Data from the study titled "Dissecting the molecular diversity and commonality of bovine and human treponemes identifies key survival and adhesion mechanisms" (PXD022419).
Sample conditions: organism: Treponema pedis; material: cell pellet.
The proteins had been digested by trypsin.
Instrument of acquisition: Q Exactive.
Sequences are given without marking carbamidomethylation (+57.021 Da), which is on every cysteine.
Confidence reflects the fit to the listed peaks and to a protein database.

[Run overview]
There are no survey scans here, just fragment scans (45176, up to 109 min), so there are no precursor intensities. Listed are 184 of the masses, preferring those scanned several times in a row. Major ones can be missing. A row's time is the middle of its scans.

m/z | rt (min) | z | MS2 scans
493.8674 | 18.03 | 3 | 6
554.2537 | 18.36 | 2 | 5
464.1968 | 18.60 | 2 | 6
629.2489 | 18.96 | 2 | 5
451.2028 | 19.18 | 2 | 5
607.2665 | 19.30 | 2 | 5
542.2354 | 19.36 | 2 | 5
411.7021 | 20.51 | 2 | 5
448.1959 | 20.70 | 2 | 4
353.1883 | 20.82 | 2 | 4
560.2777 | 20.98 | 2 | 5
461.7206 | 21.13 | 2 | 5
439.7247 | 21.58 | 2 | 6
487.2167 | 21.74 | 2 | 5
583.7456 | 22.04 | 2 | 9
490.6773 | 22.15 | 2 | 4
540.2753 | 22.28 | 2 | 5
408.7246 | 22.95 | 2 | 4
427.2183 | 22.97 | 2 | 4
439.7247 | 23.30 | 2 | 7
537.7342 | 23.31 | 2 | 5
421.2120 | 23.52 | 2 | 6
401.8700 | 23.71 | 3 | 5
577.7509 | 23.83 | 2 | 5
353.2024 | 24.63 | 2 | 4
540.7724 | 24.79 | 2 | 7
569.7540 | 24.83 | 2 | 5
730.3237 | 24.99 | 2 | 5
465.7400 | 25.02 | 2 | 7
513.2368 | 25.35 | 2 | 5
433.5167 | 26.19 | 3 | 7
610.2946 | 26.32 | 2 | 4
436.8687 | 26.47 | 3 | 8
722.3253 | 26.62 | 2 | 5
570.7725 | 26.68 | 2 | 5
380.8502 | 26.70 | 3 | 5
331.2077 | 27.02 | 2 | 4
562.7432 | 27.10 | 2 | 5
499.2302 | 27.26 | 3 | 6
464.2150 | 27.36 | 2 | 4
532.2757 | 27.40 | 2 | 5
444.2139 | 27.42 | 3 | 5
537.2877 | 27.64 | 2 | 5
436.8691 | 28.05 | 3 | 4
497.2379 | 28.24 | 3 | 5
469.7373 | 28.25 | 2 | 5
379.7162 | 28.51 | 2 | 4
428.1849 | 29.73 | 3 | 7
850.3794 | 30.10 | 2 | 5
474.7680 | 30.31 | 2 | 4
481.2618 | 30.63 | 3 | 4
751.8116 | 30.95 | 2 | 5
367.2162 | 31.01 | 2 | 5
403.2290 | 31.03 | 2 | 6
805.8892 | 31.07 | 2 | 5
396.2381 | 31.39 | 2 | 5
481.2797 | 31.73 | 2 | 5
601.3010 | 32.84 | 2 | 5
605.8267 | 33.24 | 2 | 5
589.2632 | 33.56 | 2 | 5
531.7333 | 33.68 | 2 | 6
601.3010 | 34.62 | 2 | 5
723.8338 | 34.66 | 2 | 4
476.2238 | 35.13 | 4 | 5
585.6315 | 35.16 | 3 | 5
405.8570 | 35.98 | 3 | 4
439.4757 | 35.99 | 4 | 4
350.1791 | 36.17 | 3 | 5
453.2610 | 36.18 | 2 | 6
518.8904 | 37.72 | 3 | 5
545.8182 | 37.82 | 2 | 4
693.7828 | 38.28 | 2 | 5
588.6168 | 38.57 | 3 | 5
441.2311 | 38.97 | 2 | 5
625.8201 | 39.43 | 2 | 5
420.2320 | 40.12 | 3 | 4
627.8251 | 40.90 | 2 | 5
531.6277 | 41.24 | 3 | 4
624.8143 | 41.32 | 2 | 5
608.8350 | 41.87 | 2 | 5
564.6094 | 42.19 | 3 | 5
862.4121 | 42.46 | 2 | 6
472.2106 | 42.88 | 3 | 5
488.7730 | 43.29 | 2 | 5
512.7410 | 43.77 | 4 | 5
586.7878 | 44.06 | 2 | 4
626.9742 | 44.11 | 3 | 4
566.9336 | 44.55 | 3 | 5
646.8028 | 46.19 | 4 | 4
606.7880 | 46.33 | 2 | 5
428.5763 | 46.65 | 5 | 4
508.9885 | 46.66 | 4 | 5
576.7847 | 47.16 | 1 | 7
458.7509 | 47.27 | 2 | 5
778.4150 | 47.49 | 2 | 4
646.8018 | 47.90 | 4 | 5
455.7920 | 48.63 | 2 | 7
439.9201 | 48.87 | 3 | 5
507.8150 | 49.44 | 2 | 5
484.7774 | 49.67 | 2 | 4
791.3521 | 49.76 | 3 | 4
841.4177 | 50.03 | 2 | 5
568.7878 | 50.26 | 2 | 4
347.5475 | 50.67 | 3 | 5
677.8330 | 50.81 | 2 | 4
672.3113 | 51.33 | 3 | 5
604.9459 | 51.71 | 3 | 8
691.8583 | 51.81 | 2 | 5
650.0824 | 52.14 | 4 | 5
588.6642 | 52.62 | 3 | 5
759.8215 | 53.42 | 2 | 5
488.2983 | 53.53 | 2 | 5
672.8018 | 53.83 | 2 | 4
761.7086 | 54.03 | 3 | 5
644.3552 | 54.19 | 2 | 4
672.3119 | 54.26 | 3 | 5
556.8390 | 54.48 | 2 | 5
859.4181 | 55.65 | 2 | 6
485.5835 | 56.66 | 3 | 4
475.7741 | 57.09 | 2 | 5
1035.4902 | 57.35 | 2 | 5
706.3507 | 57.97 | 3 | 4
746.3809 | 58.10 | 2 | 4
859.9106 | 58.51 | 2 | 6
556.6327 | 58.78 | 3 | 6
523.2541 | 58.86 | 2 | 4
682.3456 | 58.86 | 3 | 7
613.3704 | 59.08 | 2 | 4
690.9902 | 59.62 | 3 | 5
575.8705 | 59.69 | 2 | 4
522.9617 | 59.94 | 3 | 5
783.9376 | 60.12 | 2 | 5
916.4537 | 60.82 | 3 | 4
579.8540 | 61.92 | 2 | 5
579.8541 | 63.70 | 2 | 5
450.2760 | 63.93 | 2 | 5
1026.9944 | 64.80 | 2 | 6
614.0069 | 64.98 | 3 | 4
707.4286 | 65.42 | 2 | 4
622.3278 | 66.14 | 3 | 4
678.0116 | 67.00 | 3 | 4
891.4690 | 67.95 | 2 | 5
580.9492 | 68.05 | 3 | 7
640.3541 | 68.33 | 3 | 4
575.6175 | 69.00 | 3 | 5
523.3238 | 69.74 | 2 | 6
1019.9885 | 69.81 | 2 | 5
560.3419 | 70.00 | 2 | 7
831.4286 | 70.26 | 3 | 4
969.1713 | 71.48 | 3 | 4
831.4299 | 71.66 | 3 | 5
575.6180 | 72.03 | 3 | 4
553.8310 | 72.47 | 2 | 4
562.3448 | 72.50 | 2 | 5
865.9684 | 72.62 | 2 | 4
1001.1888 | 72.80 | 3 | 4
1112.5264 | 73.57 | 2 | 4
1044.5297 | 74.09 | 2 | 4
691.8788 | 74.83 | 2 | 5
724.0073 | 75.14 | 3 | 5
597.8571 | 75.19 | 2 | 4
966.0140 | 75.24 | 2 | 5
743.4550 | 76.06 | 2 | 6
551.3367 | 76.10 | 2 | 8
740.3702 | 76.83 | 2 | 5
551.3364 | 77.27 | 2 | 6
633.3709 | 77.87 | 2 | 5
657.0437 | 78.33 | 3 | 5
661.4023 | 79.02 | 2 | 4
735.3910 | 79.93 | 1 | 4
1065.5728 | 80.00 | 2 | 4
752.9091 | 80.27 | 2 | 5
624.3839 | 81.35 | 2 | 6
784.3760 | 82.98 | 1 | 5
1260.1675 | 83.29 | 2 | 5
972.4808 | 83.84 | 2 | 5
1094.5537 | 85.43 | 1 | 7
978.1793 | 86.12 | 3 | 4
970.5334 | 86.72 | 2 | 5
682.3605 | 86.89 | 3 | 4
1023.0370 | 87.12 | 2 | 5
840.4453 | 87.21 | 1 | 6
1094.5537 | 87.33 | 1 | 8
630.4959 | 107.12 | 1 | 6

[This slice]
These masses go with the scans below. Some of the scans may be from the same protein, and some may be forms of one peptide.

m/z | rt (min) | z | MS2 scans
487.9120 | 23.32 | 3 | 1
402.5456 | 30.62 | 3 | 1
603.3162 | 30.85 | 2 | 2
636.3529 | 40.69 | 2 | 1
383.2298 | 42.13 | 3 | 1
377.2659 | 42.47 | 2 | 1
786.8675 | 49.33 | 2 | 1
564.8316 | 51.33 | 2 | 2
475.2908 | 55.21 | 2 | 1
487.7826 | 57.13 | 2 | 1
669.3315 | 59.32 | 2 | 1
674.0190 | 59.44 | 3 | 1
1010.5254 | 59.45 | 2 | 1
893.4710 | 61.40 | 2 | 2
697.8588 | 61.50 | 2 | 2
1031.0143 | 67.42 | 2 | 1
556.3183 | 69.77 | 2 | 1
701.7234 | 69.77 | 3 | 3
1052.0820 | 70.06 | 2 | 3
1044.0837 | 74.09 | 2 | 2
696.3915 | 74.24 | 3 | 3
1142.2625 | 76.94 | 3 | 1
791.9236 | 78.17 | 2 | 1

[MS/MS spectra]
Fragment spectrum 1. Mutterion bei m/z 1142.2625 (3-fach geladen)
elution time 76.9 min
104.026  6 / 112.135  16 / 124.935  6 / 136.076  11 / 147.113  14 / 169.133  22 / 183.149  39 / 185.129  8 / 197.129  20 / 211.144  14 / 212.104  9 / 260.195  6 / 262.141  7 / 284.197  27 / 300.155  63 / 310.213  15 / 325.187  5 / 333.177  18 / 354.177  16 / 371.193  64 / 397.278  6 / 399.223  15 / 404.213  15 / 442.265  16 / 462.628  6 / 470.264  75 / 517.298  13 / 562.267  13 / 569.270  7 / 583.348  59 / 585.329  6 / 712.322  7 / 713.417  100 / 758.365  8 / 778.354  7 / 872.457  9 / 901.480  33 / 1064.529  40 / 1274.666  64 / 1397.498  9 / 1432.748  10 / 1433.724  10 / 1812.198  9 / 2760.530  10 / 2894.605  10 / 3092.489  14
Proposed sequence: ADLAVIIGASDVVNPAANTAEGTPIYGMPVLAADK (prob. 90%)
From: proton-translocating NAD(P)(+) transhydrogenase (pntB, S5ZVB0, Treponema pedis)
Assignments:
136.08	immonium Y
147.11	y1
169.13	int PV-CO
183.15	int PI-CO
185.13	int LA
197.13	int PV
211.14	int PI
212.10	int NP
262.14	y2
284.20	int LAV
300.16	b3
310.21	int PVL
333.18	y3
354.18	int NPAA
371.19	b4
397.28	int LAVI
399.22	int DLAV
404.21	y4
442.27	a5
470.26	b5
517.30	y5
562.27	int PIYGM
583.35	b6
713.42	y7
901.48	y9
1432.75	y14

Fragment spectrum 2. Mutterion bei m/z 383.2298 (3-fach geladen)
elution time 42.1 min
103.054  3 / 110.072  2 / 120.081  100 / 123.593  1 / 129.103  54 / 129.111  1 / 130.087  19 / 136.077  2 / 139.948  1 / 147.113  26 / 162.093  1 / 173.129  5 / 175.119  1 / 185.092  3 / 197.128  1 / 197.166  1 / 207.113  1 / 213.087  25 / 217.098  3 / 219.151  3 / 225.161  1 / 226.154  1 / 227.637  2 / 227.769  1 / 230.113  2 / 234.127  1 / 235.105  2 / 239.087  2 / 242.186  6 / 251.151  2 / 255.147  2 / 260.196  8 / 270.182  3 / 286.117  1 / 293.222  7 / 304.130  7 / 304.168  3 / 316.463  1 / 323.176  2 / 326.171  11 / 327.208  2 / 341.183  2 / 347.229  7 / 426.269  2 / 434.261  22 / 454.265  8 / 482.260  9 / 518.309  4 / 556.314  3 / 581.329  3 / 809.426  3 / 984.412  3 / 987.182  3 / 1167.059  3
Proposed sequence: IKPDLFSSIK (prob. 99%)
From: Uncharacterized protein (TPE_2547, S6A962, Treponema pedis)
Assignments:
120.08	immonium F
129.10	y1-H2O
130.09	y1-NH3
147.11	y1
185.09	int PD-CO
213.09	int PD
225.16	b2-NH3
226.15	int KP
227.64	b4++
242.19	b2
260.20	y2
326.17	int PDL
341.18	int KPD
347.23	y3
426.27	a4
434.26	y4
454.27	b4
581.33	y5

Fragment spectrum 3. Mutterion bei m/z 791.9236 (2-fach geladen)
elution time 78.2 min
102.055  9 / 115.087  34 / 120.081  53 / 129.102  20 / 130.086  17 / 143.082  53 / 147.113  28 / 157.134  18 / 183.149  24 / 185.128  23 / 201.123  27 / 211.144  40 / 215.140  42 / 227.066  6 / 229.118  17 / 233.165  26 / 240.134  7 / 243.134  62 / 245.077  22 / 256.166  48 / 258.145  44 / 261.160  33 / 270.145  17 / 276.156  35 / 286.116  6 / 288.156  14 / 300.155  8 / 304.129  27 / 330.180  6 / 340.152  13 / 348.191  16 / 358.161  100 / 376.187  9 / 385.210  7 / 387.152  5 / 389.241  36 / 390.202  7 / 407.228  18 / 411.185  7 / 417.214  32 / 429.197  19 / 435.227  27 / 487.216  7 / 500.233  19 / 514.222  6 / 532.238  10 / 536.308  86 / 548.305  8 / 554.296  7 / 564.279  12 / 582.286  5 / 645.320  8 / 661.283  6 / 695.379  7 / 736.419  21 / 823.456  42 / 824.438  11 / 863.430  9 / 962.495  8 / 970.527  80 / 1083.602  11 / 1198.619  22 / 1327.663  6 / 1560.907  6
Proposed sequence: AALEDIFSSIFIEK (prob. 99%)
From: Uncharacterized protein (TPE_2547, S6A962, Treponema pedis)
Assignments:
102.06	immonium E
115.09	a2
120.08	immonium F
129.10	y1-H2O
130.09	y1-NH3
143.08	b2
147.11	y1
157.13	int AL-CO
185.13	int AL
201.12	int SI
215.14	int LE-CO
227.07	int ED-H2O
229.12	int DI
233.17	int IF-CO
243.13	int LE
245.08	int ED
256.17	b3
258.15	y2-H2O
261.16	int IF
270.15	int SSI-H2O
276.16	y2
288.16	int SSI
330.18	int IFS-H2O
340.15	int LED-H2O
348.19	int IFS
358.16	int LED
376.19	int DIF
385.21	b4
389.24	y3
390.20	int FIE
429.20	int ALED
435.23	int IFSS
500.23	b5
536.31	y4
736.42	y6
823.46	y7
970.53	y8
1083.60	y9
1198.62	y10
1327.66	y11

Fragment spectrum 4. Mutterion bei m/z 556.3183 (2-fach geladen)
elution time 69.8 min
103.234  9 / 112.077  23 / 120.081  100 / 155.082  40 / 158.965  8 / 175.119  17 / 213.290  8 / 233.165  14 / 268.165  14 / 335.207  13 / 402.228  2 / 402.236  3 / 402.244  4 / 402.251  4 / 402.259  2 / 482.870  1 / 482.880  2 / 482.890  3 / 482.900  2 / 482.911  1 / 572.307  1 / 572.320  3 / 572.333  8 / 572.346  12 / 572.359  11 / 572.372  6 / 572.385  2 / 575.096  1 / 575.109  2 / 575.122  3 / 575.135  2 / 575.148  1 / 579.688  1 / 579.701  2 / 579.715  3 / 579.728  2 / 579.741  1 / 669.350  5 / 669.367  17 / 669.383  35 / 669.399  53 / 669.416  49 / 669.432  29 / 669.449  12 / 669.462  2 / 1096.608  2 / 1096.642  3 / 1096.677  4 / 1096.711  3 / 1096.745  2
Proposed sequence: [-17.0265]-QAFIPGILNR (prob. 90%)
From: Uncharacterized protein (TPE_2547, S6A962, Treponema pedis)
Assignments:
120.08	immonium F
155.08	a2
175.12	y1
268.17	int IPG
335.21	y6++
402.24	y3
572.35	y5
669.40	y6

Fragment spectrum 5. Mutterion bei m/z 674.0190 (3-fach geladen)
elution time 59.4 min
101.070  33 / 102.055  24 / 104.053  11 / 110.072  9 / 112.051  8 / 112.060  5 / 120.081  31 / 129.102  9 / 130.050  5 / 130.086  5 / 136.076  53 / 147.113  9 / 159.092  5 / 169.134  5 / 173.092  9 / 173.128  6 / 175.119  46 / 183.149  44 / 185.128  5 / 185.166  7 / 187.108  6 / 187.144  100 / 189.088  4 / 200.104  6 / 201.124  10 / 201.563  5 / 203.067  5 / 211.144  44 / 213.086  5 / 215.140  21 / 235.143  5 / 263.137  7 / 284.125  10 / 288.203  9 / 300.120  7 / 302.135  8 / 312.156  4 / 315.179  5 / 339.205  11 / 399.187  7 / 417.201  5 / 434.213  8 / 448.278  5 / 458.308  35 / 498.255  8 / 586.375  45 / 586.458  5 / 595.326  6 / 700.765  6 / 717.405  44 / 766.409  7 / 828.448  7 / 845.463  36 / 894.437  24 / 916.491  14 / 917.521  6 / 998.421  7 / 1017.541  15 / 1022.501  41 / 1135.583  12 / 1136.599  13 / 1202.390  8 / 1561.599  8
Proposed sequence: TLDSVLASSETAQMQGLIR (prob. 99%)
From: Uncharacterized protein (TPE_2547, S6A962, Treponema pedis)
Assignments:
101.07	immonium Q
102.06	immonium E
104.05	immonium M
173.09	int TA
175.12	y1
185.13	int LA
187.11	int SV
187.14	a2
200.10	int AQ
203.07	int DS
215.14	b2
284.13	int DSV-H2O
288.20	y2
302.14	int DSV
312.16	b3-H2O
399.19	b4-H2O
417.20	b4
458.31	y4
498.26	b5-H2O
586.38	y5
717.41	y6
828.45	y7-NH3
845.46	y7
894.44	y17-H2O++
916.49	y8
1017.54	y9

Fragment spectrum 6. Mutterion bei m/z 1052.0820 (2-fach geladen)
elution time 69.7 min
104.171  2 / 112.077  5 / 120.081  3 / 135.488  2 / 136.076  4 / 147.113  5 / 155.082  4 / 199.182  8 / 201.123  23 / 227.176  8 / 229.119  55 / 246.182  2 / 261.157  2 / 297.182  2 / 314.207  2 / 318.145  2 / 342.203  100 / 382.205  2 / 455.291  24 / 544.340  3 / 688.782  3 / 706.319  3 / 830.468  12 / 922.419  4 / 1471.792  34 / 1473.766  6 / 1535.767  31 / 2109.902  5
Proposed sequence: DIIIIPGYGM[+15.9949]ALSQAQGLVK (prob. 90%)
From: proton-translocating NAD(P)(+) transhydrogenase (pntB, S5ZVB0, Treponema pedis)
Assignments:
136.08	immonium Y
147.11	y1
155.08	int PG
199.18	int II-CO
201.12	a2
227.18	int II
229.12	b2
246.18	y2
314.21	a3
318.15	int PGY
342.20	b3
455.29	b4
544.34	y5
830.47	y8
1471.79	y15-CH4SO
1535.77	y15

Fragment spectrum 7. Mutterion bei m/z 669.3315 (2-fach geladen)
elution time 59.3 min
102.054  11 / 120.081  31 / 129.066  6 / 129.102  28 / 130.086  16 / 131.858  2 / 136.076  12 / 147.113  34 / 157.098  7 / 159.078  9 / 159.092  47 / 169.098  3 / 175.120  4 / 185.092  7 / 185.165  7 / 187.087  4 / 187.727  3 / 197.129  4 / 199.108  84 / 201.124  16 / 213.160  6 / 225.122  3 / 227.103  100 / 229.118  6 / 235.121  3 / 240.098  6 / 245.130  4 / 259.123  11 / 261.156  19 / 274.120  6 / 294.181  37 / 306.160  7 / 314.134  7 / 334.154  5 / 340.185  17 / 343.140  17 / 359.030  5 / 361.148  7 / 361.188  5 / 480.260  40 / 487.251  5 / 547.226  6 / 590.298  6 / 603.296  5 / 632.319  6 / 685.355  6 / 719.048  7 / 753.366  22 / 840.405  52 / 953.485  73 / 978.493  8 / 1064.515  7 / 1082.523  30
Proposed sequence: ASPELSSWWFK (prob. 99%)
From: Uncharacterized protein (TPE_2547, S6A962, Treponema pedis)
Assignments:
102.05	immonium E
120.08	immonium F
129.10	y1-H2O
130.09	y1-NH3
147.11	y1
157.10	int SP-CO
159.08	b2
159.09	immonium W
185.09	int SP
199.11	int PE-CO
201.12	int LS
227.10	int PE
274.12	int SW
294.18	y2
306.16	int WF-CO
314.13	int SPE
334.15	int WF
340.19	int PEL
343.14	int SSW-H2O
361.15	int SSW
480.26	y3
547.23	int SSWW
590.30	y9++
753.37	y5
840.41	y6
953.49	y7
1064.52	y8-H2O
1082.52	y8

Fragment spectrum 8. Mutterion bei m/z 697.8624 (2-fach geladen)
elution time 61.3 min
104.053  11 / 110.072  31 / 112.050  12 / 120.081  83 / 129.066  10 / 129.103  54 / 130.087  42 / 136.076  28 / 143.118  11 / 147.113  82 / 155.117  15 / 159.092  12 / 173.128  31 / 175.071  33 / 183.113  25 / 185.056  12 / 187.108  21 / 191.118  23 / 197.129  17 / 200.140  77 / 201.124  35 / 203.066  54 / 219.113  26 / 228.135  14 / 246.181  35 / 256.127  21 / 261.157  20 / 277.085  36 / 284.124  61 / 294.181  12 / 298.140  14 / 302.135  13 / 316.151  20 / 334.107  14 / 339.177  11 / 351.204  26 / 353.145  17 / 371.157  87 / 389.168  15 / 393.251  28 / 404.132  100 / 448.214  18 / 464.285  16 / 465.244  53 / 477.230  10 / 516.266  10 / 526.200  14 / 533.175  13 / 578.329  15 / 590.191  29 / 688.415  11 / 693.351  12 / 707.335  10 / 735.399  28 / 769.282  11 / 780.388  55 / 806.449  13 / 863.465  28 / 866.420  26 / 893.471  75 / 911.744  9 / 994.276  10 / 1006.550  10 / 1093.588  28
Proposed sequence: DSVSILSDINGFK (prob. 99%)
From: Uncharacterized protein (TPE_2547, S6A962, Treponema pedis)
Assignments:
120.08	immonium F
129.10	y1-H2O
130.09	y1-NH3
147.11	y1
173.13	int SI-CO
175.07	a2
183.11	int SI-H2O
185.06	b2-H2O
187.11	int SV
200.14	int IN-CO
201.12	int SI
203.07	b2
228.14	int IN
284.12	b3-H2O
294.18	y2
298.14	int LSD-H2O
302.14	b3
316.15	int LSD
351.20	y3
371.16	b4-H2O
389.17	b4
448.21	y4-NH3
465.24	y4
578.33	y5
693.35	y6
780.39	y7
893.47	y8
1006.55	y9
1093.59	y10

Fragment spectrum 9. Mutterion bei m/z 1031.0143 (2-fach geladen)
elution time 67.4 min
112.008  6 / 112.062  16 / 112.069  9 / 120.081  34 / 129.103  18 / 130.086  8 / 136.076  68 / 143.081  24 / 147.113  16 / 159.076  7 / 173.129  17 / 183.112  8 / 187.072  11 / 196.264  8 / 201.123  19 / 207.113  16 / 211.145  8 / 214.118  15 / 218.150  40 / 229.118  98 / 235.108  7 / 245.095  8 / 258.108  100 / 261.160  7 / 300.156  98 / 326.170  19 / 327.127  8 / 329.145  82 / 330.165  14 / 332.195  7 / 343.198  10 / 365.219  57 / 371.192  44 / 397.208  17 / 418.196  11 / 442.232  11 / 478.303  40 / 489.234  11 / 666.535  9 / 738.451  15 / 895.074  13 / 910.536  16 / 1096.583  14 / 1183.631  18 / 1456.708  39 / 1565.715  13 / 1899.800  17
Proposed sequence: LDAAAYGTDSGETAFLIFAK (prob. 99%)
From: Uncharacterized protein (TPE_2547, S6A962, Treponema pedis)
Assignments:
120.08	immonium F
129.10	y1-H2O
130.09	y1-NH3
136.08	immonium Y
143.08	int AA
147.11	y1
159.08	int GT
187.07	int DA
201.12	a2
207.11	int AY-CO
214.12	int AAA
218.15	y2
229.12	b2
235.11	int AY
258.11	int DAA
261.16	int FL
300.16	b3
329.15	int DAAA
332.20	int AFL
343.20	a4
365.22	y3
371.19	b4
442.23	b5
478.30	y4
738.45	y6
910.54	y8
1183.63	y11
1565.72	b16-H2O

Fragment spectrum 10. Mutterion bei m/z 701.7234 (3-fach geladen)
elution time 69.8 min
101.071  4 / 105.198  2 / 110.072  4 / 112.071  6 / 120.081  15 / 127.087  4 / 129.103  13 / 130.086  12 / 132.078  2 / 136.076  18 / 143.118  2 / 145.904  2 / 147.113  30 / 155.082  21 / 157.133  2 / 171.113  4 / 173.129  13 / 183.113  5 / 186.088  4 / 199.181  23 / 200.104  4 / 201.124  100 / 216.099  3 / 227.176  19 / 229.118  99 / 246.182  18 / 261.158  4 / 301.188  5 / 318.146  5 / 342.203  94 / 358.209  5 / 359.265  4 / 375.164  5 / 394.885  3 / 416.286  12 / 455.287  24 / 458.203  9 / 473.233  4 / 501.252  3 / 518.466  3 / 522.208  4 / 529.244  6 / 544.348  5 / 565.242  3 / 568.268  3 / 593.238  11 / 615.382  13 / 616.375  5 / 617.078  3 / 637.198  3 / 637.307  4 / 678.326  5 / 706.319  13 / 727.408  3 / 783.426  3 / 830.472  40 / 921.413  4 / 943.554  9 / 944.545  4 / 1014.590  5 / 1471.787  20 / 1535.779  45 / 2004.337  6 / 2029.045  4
Same neutral mass as scan 6, at another charge and at about the same time. The peaks in common include scan 6's b2, b3, b4, y1, y2, y5, y8 and y15.
Proposed sequence: DIIIIPGYGM[+15.9949]ALSQAQGLVK (prob. 99%)
From: proton-translocating NAD(P)(+) transhydrogenase (pntB, S5ZVB0, Treponema pedis)
Assignments:
101.07	immonium Q
127.09	int PG-CO
129.10	y1-H2O
130.09	y1-NH3
136.08	immonium Y
143.12	int GL-CO
147.11	y1
155.08	int PG
171.11	int GL
186.09	int QG
199.18	int II-CO
200.10	int QA
201.12	a2
216.10	int SQ
227.18	int II
229.12	b2
246.18	y2
318.15	int PGY
342.20	b3
359.27	y3
375.16	int PGYG
416.29	y4
455.29	b4
544.35	y5
593.24	int PGYGM[+15.9949]A
615.38	y6
830.47	y8
943.55	y9
1014.59	y10
1471.79	y15-CH4SO
1535.78	y15

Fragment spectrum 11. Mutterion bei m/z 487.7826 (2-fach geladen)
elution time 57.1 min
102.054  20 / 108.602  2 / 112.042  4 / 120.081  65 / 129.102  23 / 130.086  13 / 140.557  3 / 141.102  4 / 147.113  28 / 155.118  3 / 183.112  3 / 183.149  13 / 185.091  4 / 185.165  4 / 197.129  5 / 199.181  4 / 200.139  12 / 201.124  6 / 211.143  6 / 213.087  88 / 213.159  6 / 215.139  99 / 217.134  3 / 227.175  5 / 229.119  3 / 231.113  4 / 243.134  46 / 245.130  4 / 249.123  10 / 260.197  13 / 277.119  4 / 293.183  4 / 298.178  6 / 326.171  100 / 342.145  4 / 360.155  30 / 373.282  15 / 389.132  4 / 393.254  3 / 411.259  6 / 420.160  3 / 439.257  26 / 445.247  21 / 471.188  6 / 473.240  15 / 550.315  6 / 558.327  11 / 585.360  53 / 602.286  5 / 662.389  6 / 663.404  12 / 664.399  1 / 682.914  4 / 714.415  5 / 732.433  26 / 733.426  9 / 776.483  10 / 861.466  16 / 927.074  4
Proposed sequence: IEFPDLLK (prob. 99%)
From: Uncharacterized protein (TPE_2547, S6A962, Treponema pedis)
Assignments:
102.05	immonium E
120.08	immonium F
129.10	y1-H2O
130.09	y1-NH3
147.11	y1
185.09	int PD-CO
199.18	int LL-CO
201.12	int DL-CO
213.09	int PD
215.14	a2
217.13	int FP-CO
227.18	int LL
229.12	int DL
243.13	b2
245.13	int FP
249.12	int EF-CO
260.20	y2
277.12	int EF
293.18	y5++
326.17	int PDL
360.16	int FPD
373.28	y3
439.26	int PDLL
473.24	int FPDL
585.36	y5
602.29	b5
714.42	y6-H2O
732.43	y6
861.47	y7

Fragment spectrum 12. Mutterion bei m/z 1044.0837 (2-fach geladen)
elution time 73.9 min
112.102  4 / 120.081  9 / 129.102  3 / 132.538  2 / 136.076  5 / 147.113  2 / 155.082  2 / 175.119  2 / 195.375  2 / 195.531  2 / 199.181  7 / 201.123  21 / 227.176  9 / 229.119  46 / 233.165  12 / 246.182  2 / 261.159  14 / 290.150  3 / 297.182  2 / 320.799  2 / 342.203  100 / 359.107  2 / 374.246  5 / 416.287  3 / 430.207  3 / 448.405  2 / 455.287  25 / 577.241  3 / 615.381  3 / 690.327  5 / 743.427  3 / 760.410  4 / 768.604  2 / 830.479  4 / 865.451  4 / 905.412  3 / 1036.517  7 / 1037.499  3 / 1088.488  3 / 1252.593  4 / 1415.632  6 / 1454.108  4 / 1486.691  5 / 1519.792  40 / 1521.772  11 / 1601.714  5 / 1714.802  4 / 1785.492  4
Relative to scan 10, the neutral mass is about 16.00 Da lighter. Recurring here: that scan's b2, b3, b4, y1, y2, y4, y6 and y8. Moved by the same mass: scan 10's y15 to 1519.79.
Proposed sequence: DIIIIPGYGMALSQAQGLVK (prob. 99%)
From: proton-translocating NAD(P)(+) transhydrogenase (pntB, S5ZVB0, Treponema pedis)
Assignments:
129.10	y1-H2O
136.08	immonium Y
147.11	y1
155.08	int PG
199.18	int II-CO
201.12	a2
227.18	int II
229.12	b2
246.18	y2
342.20	b3
416.29	y4
455.29	b4
577.24	int PGYGMA
615.38	y6
760.41	y15++
830.48	y8
1519.79	y15

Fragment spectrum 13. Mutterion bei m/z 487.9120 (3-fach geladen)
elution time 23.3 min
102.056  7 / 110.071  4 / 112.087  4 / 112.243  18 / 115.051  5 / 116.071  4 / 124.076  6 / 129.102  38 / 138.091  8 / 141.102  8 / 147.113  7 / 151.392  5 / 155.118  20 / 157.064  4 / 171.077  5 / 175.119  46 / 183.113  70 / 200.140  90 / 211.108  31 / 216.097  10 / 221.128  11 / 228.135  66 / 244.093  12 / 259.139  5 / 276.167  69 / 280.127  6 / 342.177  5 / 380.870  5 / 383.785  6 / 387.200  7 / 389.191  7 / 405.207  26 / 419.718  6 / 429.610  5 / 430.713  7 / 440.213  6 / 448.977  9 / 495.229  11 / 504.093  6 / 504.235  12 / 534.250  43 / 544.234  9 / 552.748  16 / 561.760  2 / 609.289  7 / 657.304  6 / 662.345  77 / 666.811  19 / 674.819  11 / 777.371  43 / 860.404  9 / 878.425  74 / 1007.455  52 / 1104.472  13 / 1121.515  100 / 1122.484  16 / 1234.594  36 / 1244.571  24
Proposed sequence: INLNETDKEETR (prob. 99%)
From: Uncharacterized protein (TPE_2547, S6A962, Treponema pedis)
Assignments:
102.06	immonium E
112.09	immonium R-NH3
175.12	y1
200.14	a2
211.11	b2-NH3
216.10	int NE-CO
228.14	b2
244.09	int NE
259.14	y2-NH3
276.17	y2
342.18	int NLN
387.20	y3-H2O
389.19	y6++
405.21	y3
430.71	y7-H2O++
495.23	y8-H2O++
504.24	y8++
534.25	y4
552.75	y9-NH3++
609.29	y10-NH3++
662.35	y5
674.82	y11++
777.37	y6
860.40	y7-H2O
878.43	y7
1007.46	y8
1104.47	y9-NH3
1121.52	y9
1234.59	y10

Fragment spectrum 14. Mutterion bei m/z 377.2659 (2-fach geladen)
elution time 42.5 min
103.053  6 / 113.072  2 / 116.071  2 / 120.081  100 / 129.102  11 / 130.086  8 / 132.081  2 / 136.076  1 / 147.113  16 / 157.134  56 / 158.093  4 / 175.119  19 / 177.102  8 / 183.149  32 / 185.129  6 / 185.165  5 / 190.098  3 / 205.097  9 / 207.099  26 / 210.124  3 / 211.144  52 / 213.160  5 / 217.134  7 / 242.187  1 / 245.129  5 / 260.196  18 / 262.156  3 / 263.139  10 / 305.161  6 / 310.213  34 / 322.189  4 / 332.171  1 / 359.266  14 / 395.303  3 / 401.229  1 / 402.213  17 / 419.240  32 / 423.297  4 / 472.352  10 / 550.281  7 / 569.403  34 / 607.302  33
Proposed sequence: ALPLVLK (prob. 90%)
From: Uncharacterized protein (TPE_2547, S6A962, Treponema pedis)
Assignments:
129.10	y1-H2O
130.09	y1-NH3
147.11	y1
157.13	a2
185.13	b2
242.19	y2-H2O
260.20	y2
310.21	int PLV
359.27	y3
423.30	int LPLV
472.35	y4
569.40	y5

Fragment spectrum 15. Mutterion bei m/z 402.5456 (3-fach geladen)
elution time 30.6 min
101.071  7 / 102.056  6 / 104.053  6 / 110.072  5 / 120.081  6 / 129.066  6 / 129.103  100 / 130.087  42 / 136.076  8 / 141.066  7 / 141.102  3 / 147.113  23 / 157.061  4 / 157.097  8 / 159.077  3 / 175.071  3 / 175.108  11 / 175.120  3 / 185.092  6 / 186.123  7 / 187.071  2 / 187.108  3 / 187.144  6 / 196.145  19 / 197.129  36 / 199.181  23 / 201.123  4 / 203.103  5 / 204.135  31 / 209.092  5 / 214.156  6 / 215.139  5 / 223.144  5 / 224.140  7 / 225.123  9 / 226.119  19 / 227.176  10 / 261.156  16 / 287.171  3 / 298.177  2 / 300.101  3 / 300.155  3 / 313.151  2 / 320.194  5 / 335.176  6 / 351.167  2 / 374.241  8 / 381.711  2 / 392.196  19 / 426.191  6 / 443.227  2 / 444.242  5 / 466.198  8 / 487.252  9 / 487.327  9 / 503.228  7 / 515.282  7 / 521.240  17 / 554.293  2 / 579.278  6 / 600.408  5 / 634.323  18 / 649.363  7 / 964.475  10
Proposed sequence: QLSDKLEGMGK (prob. 99%)
From: proton-translocating NAD(P)(+) transhydrogenase (pntB, S5ZVB0, Treponema pedis)
Assignments:
101.07	a1
102.06	immonium E
104.05	immonium M
129.10	y1-H2O
130.09	y1-NH3
147.11	y1
186.12	y2-H2O
187.11	y2-NH3
204.14	y2
214.16	a2
224.14	b2-H2O
225.12	b2-NH3
300.16	int LEG
335.18	y3
381.71	y7++
392.20	y4
444.24	int LSDK
503.23	y5-H2O
521.24	y5
554.29	b5-H2O
634.32	y6
964.48	y9

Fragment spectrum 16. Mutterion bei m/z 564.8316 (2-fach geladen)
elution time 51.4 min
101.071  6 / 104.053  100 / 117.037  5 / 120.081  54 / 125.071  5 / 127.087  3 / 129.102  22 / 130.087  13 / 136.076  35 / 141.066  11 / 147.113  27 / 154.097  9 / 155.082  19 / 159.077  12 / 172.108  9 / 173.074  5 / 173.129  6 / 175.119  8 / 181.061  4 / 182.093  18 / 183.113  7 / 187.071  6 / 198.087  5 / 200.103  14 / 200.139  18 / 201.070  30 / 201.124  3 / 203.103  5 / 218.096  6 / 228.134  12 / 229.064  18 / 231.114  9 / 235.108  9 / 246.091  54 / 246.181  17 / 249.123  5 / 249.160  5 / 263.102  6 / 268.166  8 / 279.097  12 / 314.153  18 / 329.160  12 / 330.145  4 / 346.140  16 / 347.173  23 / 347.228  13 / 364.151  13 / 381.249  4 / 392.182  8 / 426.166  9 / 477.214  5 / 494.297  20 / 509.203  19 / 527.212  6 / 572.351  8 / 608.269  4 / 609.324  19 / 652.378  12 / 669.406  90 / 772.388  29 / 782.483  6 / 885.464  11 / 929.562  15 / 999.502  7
Relative to scan 4, the neutral mass is about 17.03 Da heavier. Recurring here: that scan's y1, y5 and y6.
Proposed sequence: QAFIPGILNR (prob. 99%)
From: Uncharacterized protein (TPE_2547, S6A962, Treponema pedis)
Assignments:
101.07	a1
120.08	immonium F
172.11	a2
175.12	y1
182.09	b2-H2O
200.10	b2
268.17	int IPG
329.16	b3-H2O
330.15	b3-NH3
347.17	b3
381.25	int IPGI
572.35	y5
652.38	y6-NH3
669.41	y6
782.48	y7
929.56	y8
Likely co-fragmented peptide: MNIYDFTVK (2+), giving y1 147.11, b2 246.09, y2 246.18, y3 347.23, y4 494.30, y5 609.32, y6 772.39

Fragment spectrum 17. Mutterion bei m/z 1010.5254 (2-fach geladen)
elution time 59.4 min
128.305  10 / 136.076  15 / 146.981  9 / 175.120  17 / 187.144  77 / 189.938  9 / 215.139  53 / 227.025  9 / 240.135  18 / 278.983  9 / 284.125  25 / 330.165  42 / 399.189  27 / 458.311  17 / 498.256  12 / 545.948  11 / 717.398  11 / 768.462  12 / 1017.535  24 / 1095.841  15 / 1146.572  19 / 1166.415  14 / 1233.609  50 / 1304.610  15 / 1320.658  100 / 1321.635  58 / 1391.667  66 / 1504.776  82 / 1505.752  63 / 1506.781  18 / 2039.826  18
The same neutral mass as scan 5, at another charge and at about the same time. Shared peaks include that scan's b2, y1, y4, y6 and y9.
Proposed sequence: TLDSVLASSETAQMQGLIR (prob. 99%)
From: Uncharacterized protein (TPE_2547, S6A962, Treponema pedis)
Assignments:
175.12	y1
187.14	a2
215.14	b2
330.17	b3
399.19	b4-H2O
458.31	y4
498.26	b5-H2O
717.40	y6
1017.54	y9
1146.57	y10
1233.61	y11
1320.66	y12
1504.78	y14

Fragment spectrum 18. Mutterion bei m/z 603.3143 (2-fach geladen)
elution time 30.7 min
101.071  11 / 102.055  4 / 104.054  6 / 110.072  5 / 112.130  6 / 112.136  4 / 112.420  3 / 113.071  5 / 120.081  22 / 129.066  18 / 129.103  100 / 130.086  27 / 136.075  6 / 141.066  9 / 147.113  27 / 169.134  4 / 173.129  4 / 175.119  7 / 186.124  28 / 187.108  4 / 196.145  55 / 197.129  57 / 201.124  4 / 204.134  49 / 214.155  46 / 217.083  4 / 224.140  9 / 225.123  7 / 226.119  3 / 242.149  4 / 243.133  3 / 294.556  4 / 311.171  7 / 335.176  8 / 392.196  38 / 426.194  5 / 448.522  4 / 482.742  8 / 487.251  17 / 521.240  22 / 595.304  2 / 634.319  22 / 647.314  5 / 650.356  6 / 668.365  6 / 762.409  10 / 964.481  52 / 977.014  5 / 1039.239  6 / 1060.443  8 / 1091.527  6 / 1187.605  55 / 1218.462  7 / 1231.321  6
The same neutral mass as scan 15, at another charge and at about the same time. The peaks in common include that scan's y1, y2, y3, y4, y5, y6 and y9.
Proposed sequence: QLSDKLEGMGK (prob. 99%)
From: proton-translocating NAD(P)(+) transhydrogenase (pntB, S5ZVB0, Treponema pedis)
Assignments:
101.07	a1
102.06	immonium E
104.05	immonium M
129.10	y1-H2O
130.09	y1-NH3
147.11	y1
173.13	int LS-CO
186.12	y2-H2O
187.11	y2-NH3
201.12	int LS
204.13	y2
214.16	a2
224.14	b2-H2O
225.12	b2-NH3
242.15	b2
243.13	int LE
311.17	b3-H2O
335.18	y3
392.20	y4
426.19	b4-H2O
482.74	y9++
521.24	y5
634.32	y6
668.37	b6-NH3
762.41	y7
964.48	y9

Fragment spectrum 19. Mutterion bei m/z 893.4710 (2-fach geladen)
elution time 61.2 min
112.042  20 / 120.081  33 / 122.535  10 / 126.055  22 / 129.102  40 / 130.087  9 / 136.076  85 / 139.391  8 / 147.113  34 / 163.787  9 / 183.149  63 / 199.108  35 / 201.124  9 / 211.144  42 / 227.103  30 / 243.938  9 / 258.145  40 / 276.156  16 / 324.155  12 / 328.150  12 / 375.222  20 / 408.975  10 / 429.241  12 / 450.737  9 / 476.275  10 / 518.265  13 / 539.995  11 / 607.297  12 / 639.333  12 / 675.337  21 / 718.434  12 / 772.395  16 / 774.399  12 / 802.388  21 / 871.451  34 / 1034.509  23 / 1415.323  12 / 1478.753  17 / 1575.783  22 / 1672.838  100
Proposed sequence: IPPETSIFVYYTVEK (prob. 99%)
From: Uncharacterized protein (TPE_2547, S6A962, Treponema pedis)
Assignments:
120.08	immonium F
129.10	y1-H2O
130.09	y1-NH3
136.08	immonium Y
147.11	y1
183.15	a2
199.11	int PE-CO
201.12	int SI
211.14	b2
227.10	int PE
258.15	y2-H2O
276.16	y2
324.16	int PPE
328.15	int PET
375.22	y3
476.28	y4
607.30	b6-H2O
639.33	y5
675.34	int PETSIF
802.39	y6
1478.75	y12
1575.78	y13
1672.84	y14

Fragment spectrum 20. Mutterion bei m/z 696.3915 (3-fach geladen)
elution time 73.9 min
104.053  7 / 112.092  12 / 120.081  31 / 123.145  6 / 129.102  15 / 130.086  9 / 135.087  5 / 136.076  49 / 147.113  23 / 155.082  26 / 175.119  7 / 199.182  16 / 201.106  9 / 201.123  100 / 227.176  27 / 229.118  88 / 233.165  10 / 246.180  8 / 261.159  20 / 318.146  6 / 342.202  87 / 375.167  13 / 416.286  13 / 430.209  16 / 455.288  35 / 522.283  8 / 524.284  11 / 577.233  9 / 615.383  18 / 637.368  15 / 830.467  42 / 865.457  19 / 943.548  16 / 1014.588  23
The same neutral mass as scan 12, in a different charge state and at about the same time. Shared peaks include that scan's b2, b3, b4, y1, y2, y4, y6 and y8.
Proposed sequence: DIIIIPGYGMALSQAQGLVK (prob. 99%)
From: proton-translocating NAD(P)(+) transhydrogenase (pntB, S5ZVB0, Treponema pedis)
Assignments:
104.05	immonium M
129.10	y1-H2O
130.09	y1-NH3
136.08	immonium Y
147.11	y1
155.08	int PG
199.18	int II-CO
201.12	a2
227.18	int II
229.12	b2
246.18	y2
318.15	int PGY
342.20	b3
375.17	int PGYG
416.29	y4
455.29	b4
615.38	y6
830.47	y8
943.55	y9
1014.59	y10

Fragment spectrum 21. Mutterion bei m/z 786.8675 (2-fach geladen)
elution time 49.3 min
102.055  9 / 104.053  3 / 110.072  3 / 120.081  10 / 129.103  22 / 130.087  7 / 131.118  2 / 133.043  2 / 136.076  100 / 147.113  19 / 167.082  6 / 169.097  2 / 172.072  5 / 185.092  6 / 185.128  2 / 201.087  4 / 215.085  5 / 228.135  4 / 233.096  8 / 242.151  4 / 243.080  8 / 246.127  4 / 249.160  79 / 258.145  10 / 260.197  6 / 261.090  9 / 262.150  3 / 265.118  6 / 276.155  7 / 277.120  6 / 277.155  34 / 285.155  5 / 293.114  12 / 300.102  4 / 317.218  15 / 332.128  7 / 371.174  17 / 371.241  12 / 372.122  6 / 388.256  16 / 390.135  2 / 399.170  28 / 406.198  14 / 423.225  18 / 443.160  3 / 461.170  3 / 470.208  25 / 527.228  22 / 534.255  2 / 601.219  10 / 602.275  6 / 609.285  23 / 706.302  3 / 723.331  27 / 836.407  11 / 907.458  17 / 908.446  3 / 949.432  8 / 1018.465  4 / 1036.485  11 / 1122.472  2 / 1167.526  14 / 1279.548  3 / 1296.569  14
Proposed sequence: LYEMEAINGEFEK (prob. 99%)
From: proton-translocating NAD(P)(+) transhydrogenase (pntB, S5ZVB0, Treponema pedis)
Assignments:
102.06	immonium E
104.05	immonium M
120.08	immonium F
129.10	y1-H2O
130.09	y1-NH3
136.08	immonium Y
147.11	y1
172.07	int NG
185.13	int AI
201.09	int EA
228.14	int IN
233.10	int EM-CO
243.08	int EM-H2O
249.16	a2
258.15	y2-H2O
261.09	int EM
265.12	int YE-CO
276.16	y2
277.12	int EF
277.16	b2
285.16	int ING
293.11	int YE
332.13	int MEA
372.12	int EME-H2O
390.14	int EME
406.20	b3
423.23	y3
461.17	int EMEA
534.26	y4-H2O
609.29	y5
706.30	y6-NH3
723.33	y6
836.41	y7
907.46	y8
1018.47	y9-H2O
1036.49	y9
1167.53	y10
1279.55	b11-H2O
1296.57	y11

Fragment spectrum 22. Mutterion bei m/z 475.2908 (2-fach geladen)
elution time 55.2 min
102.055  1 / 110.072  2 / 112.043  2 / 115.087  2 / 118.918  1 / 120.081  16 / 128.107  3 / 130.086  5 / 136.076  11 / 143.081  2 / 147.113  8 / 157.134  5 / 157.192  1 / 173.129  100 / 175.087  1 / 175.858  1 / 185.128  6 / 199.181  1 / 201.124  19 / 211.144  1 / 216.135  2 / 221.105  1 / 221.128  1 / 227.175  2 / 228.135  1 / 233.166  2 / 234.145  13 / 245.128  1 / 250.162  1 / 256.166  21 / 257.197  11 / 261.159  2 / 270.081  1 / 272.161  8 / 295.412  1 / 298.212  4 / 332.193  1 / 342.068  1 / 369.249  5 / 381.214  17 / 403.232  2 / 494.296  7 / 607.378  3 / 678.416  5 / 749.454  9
Proposed sequence: SLAAILFSK (prob. 99%)
From: proton-translocating NAD(P)(+) transhydrogenase (pntB, S5ZVB0, Treponema pedis)
Assignments:
115.09	int AA-CO
120.08	immonium F
130.09	y1-NH3
143.08	int AA
147.11	y1
157.13	int LA-CO
173.13	a2
185.13	int LA
199.18	int IL-CO
201.12	b2
216.14	y2-H2O
227.18	int IL
233.17	int LF-CO
234.15	y2
256.17	int LAA
261.16	int LF
272.16	b3
298.21	int AIL
369.25	int LAAI
381.21	y3
494.30	y4
607.38	y5
678.42	y6
749.45	y7

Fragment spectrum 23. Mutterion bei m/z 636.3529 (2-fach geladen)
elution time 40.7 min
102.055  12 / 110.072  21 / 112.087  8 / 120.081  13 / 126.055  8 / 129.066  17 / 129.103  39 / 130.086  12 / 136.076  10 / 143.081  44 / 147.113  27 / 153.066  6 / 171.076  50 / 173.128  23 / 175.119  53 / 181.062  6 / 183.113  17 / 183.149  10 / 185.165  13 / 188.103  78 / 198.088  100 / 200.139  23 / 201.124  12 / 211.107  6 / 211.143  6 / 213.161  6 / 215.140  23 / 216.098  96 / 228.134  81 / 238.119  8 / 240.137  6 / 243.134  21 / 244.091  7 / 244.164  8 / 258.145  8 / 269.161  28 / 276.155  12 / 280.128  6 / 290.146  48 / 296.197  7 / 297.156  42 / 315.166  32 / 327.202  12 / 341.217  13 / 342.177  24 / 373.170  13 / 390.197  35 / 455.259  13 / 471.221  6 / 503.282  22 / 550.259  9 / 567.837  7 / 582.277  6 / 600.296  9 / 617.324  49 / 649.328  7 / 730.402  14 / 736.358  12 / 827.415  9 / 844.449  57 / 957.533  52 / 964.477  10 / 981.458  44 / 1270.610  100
Proposed sequence: NTVININLNEK (prob. 99%)
From: Uncharacterized protein (TPE_2547, S6A962, Treponema pedis)
Assignments:
102.06	immonium E
129.10	y1-H2O
130.09	y1-NH3
147.11	y1
173.13	int TV-CO
183.11	int TV-H2O
185.17	int VI-CO
188.10	a2
198.09	b2-H2O
200.14	int IN-CO
201.12	int TV
213.16	int VI
216.10	b2
228.13	int IN
244.09	int NE
258.15	y2-H2O
276.16	y2
297.16	b3-H2O
315.17	b3
327.20	int VIN
341.22	int INI
342.18	int NIN
373.17	y3-NH3
390.20	y3
455.26	int ININ
471.22	int NLNE
503.28	y4
600.30	y5-NH3
617.32	y5
730.40	y6
827.42	y7-NH3
844.45	y7
957.53	y8

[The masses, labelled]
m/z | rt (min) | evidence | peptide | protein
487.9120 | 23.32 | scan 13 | INLNETDKEETR | Uncharacterized protein (S6A962)
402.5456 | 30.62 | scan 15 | QLSDKLEGMGK | pntB
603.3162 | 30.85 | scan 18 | QLSDKLEGMGK | pntB
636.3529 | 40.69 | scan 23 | NTVININLNEK | Uncharacterized protein (S6A962)
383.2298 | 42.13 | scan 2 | IKPDLFSSIK | Uncharacterized protein (S6A962)
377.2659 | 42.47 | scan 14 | ALPLVLK | Uncharacterized protein (S6A962)
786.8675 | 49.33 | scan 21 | LYEMEAINGEFEK | pntB
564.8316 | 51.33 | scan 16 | QAFIPGILNR | Uncharacterized protein (S6A962)
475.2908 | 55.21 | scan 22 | SLAAILFSK | pntB
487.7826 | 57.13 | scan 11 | IEFPDLLK | Uncharacterized protein (S6A962)
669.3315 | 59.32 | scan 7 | ASPELSSWWFK | Uncharacterized protein (S6A962)
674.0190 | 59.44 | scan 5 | TLDSVLASSETAQMQGLIR | Uncharacterized protein (S6A962)
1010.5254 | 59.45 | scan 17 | TLDSVLASSETAQMQGLIR | Uncharacterized protein (S6A962)
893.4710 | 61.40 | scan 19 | IPPETSIFVYYTVEK | Uncharacterized protein (S6A962)
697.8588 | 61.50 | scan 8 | DSVSILSDINGFK | Uncharacterized protein (S6A962)
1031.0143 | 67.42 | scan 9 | LDAAAYGTDSGETAFLIFAK | Uncharacterized protein (S6A962)
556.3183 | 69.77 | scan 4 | [-17.0265]-QAFIPGILNR | Uncharacterized protein (S6A962)
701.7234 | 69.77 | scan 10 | DIIIIPGYGM[+15.9949]ALSQAQGLVK | pntB
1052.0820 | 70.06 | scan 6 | DIIIIPGYGM[+15.9949]ALSQAQGLVK | pntB
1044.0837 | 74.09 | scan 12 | DIIIIPGYGMALSQAQGLVK | pntB
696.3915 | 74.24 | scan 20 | DIIIIPGYGMALSQAQGLVK | pntB
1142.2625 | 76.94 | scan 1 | ADLAVIIGASDVVNPAANTAEGTPIYGMPVLAADK | pntB
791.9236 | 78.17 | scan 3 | AALEDIFSSIFIEK | Uncharacterized protein (S6A962)

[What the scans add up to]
- Scans 1, 6, 10, 12, 15, 18, 20, 21 and 22: 5 peptides of proton-translocating NAD(P)(+) transhydrogenase (pntB, S5ZVB0, Treponema pedis). These scans cover residues 262-270, 316-346, 390-424 and 573-585 of its 668 residues.
- Scans 2, 3, 4, 5, 7, 8, 9, 11, 13, 14, 16, 17, 19 and 23: 12 peptides of Uncharacterized protein (TPE_2547, S6A962, Treponema pedis). These scans cover residues 32-43, 145-163, 167-177, 184-203, 213-229, 294-306, 328-338, 362-371, 458-471, 485-492 and 548-562 of its 957 residues.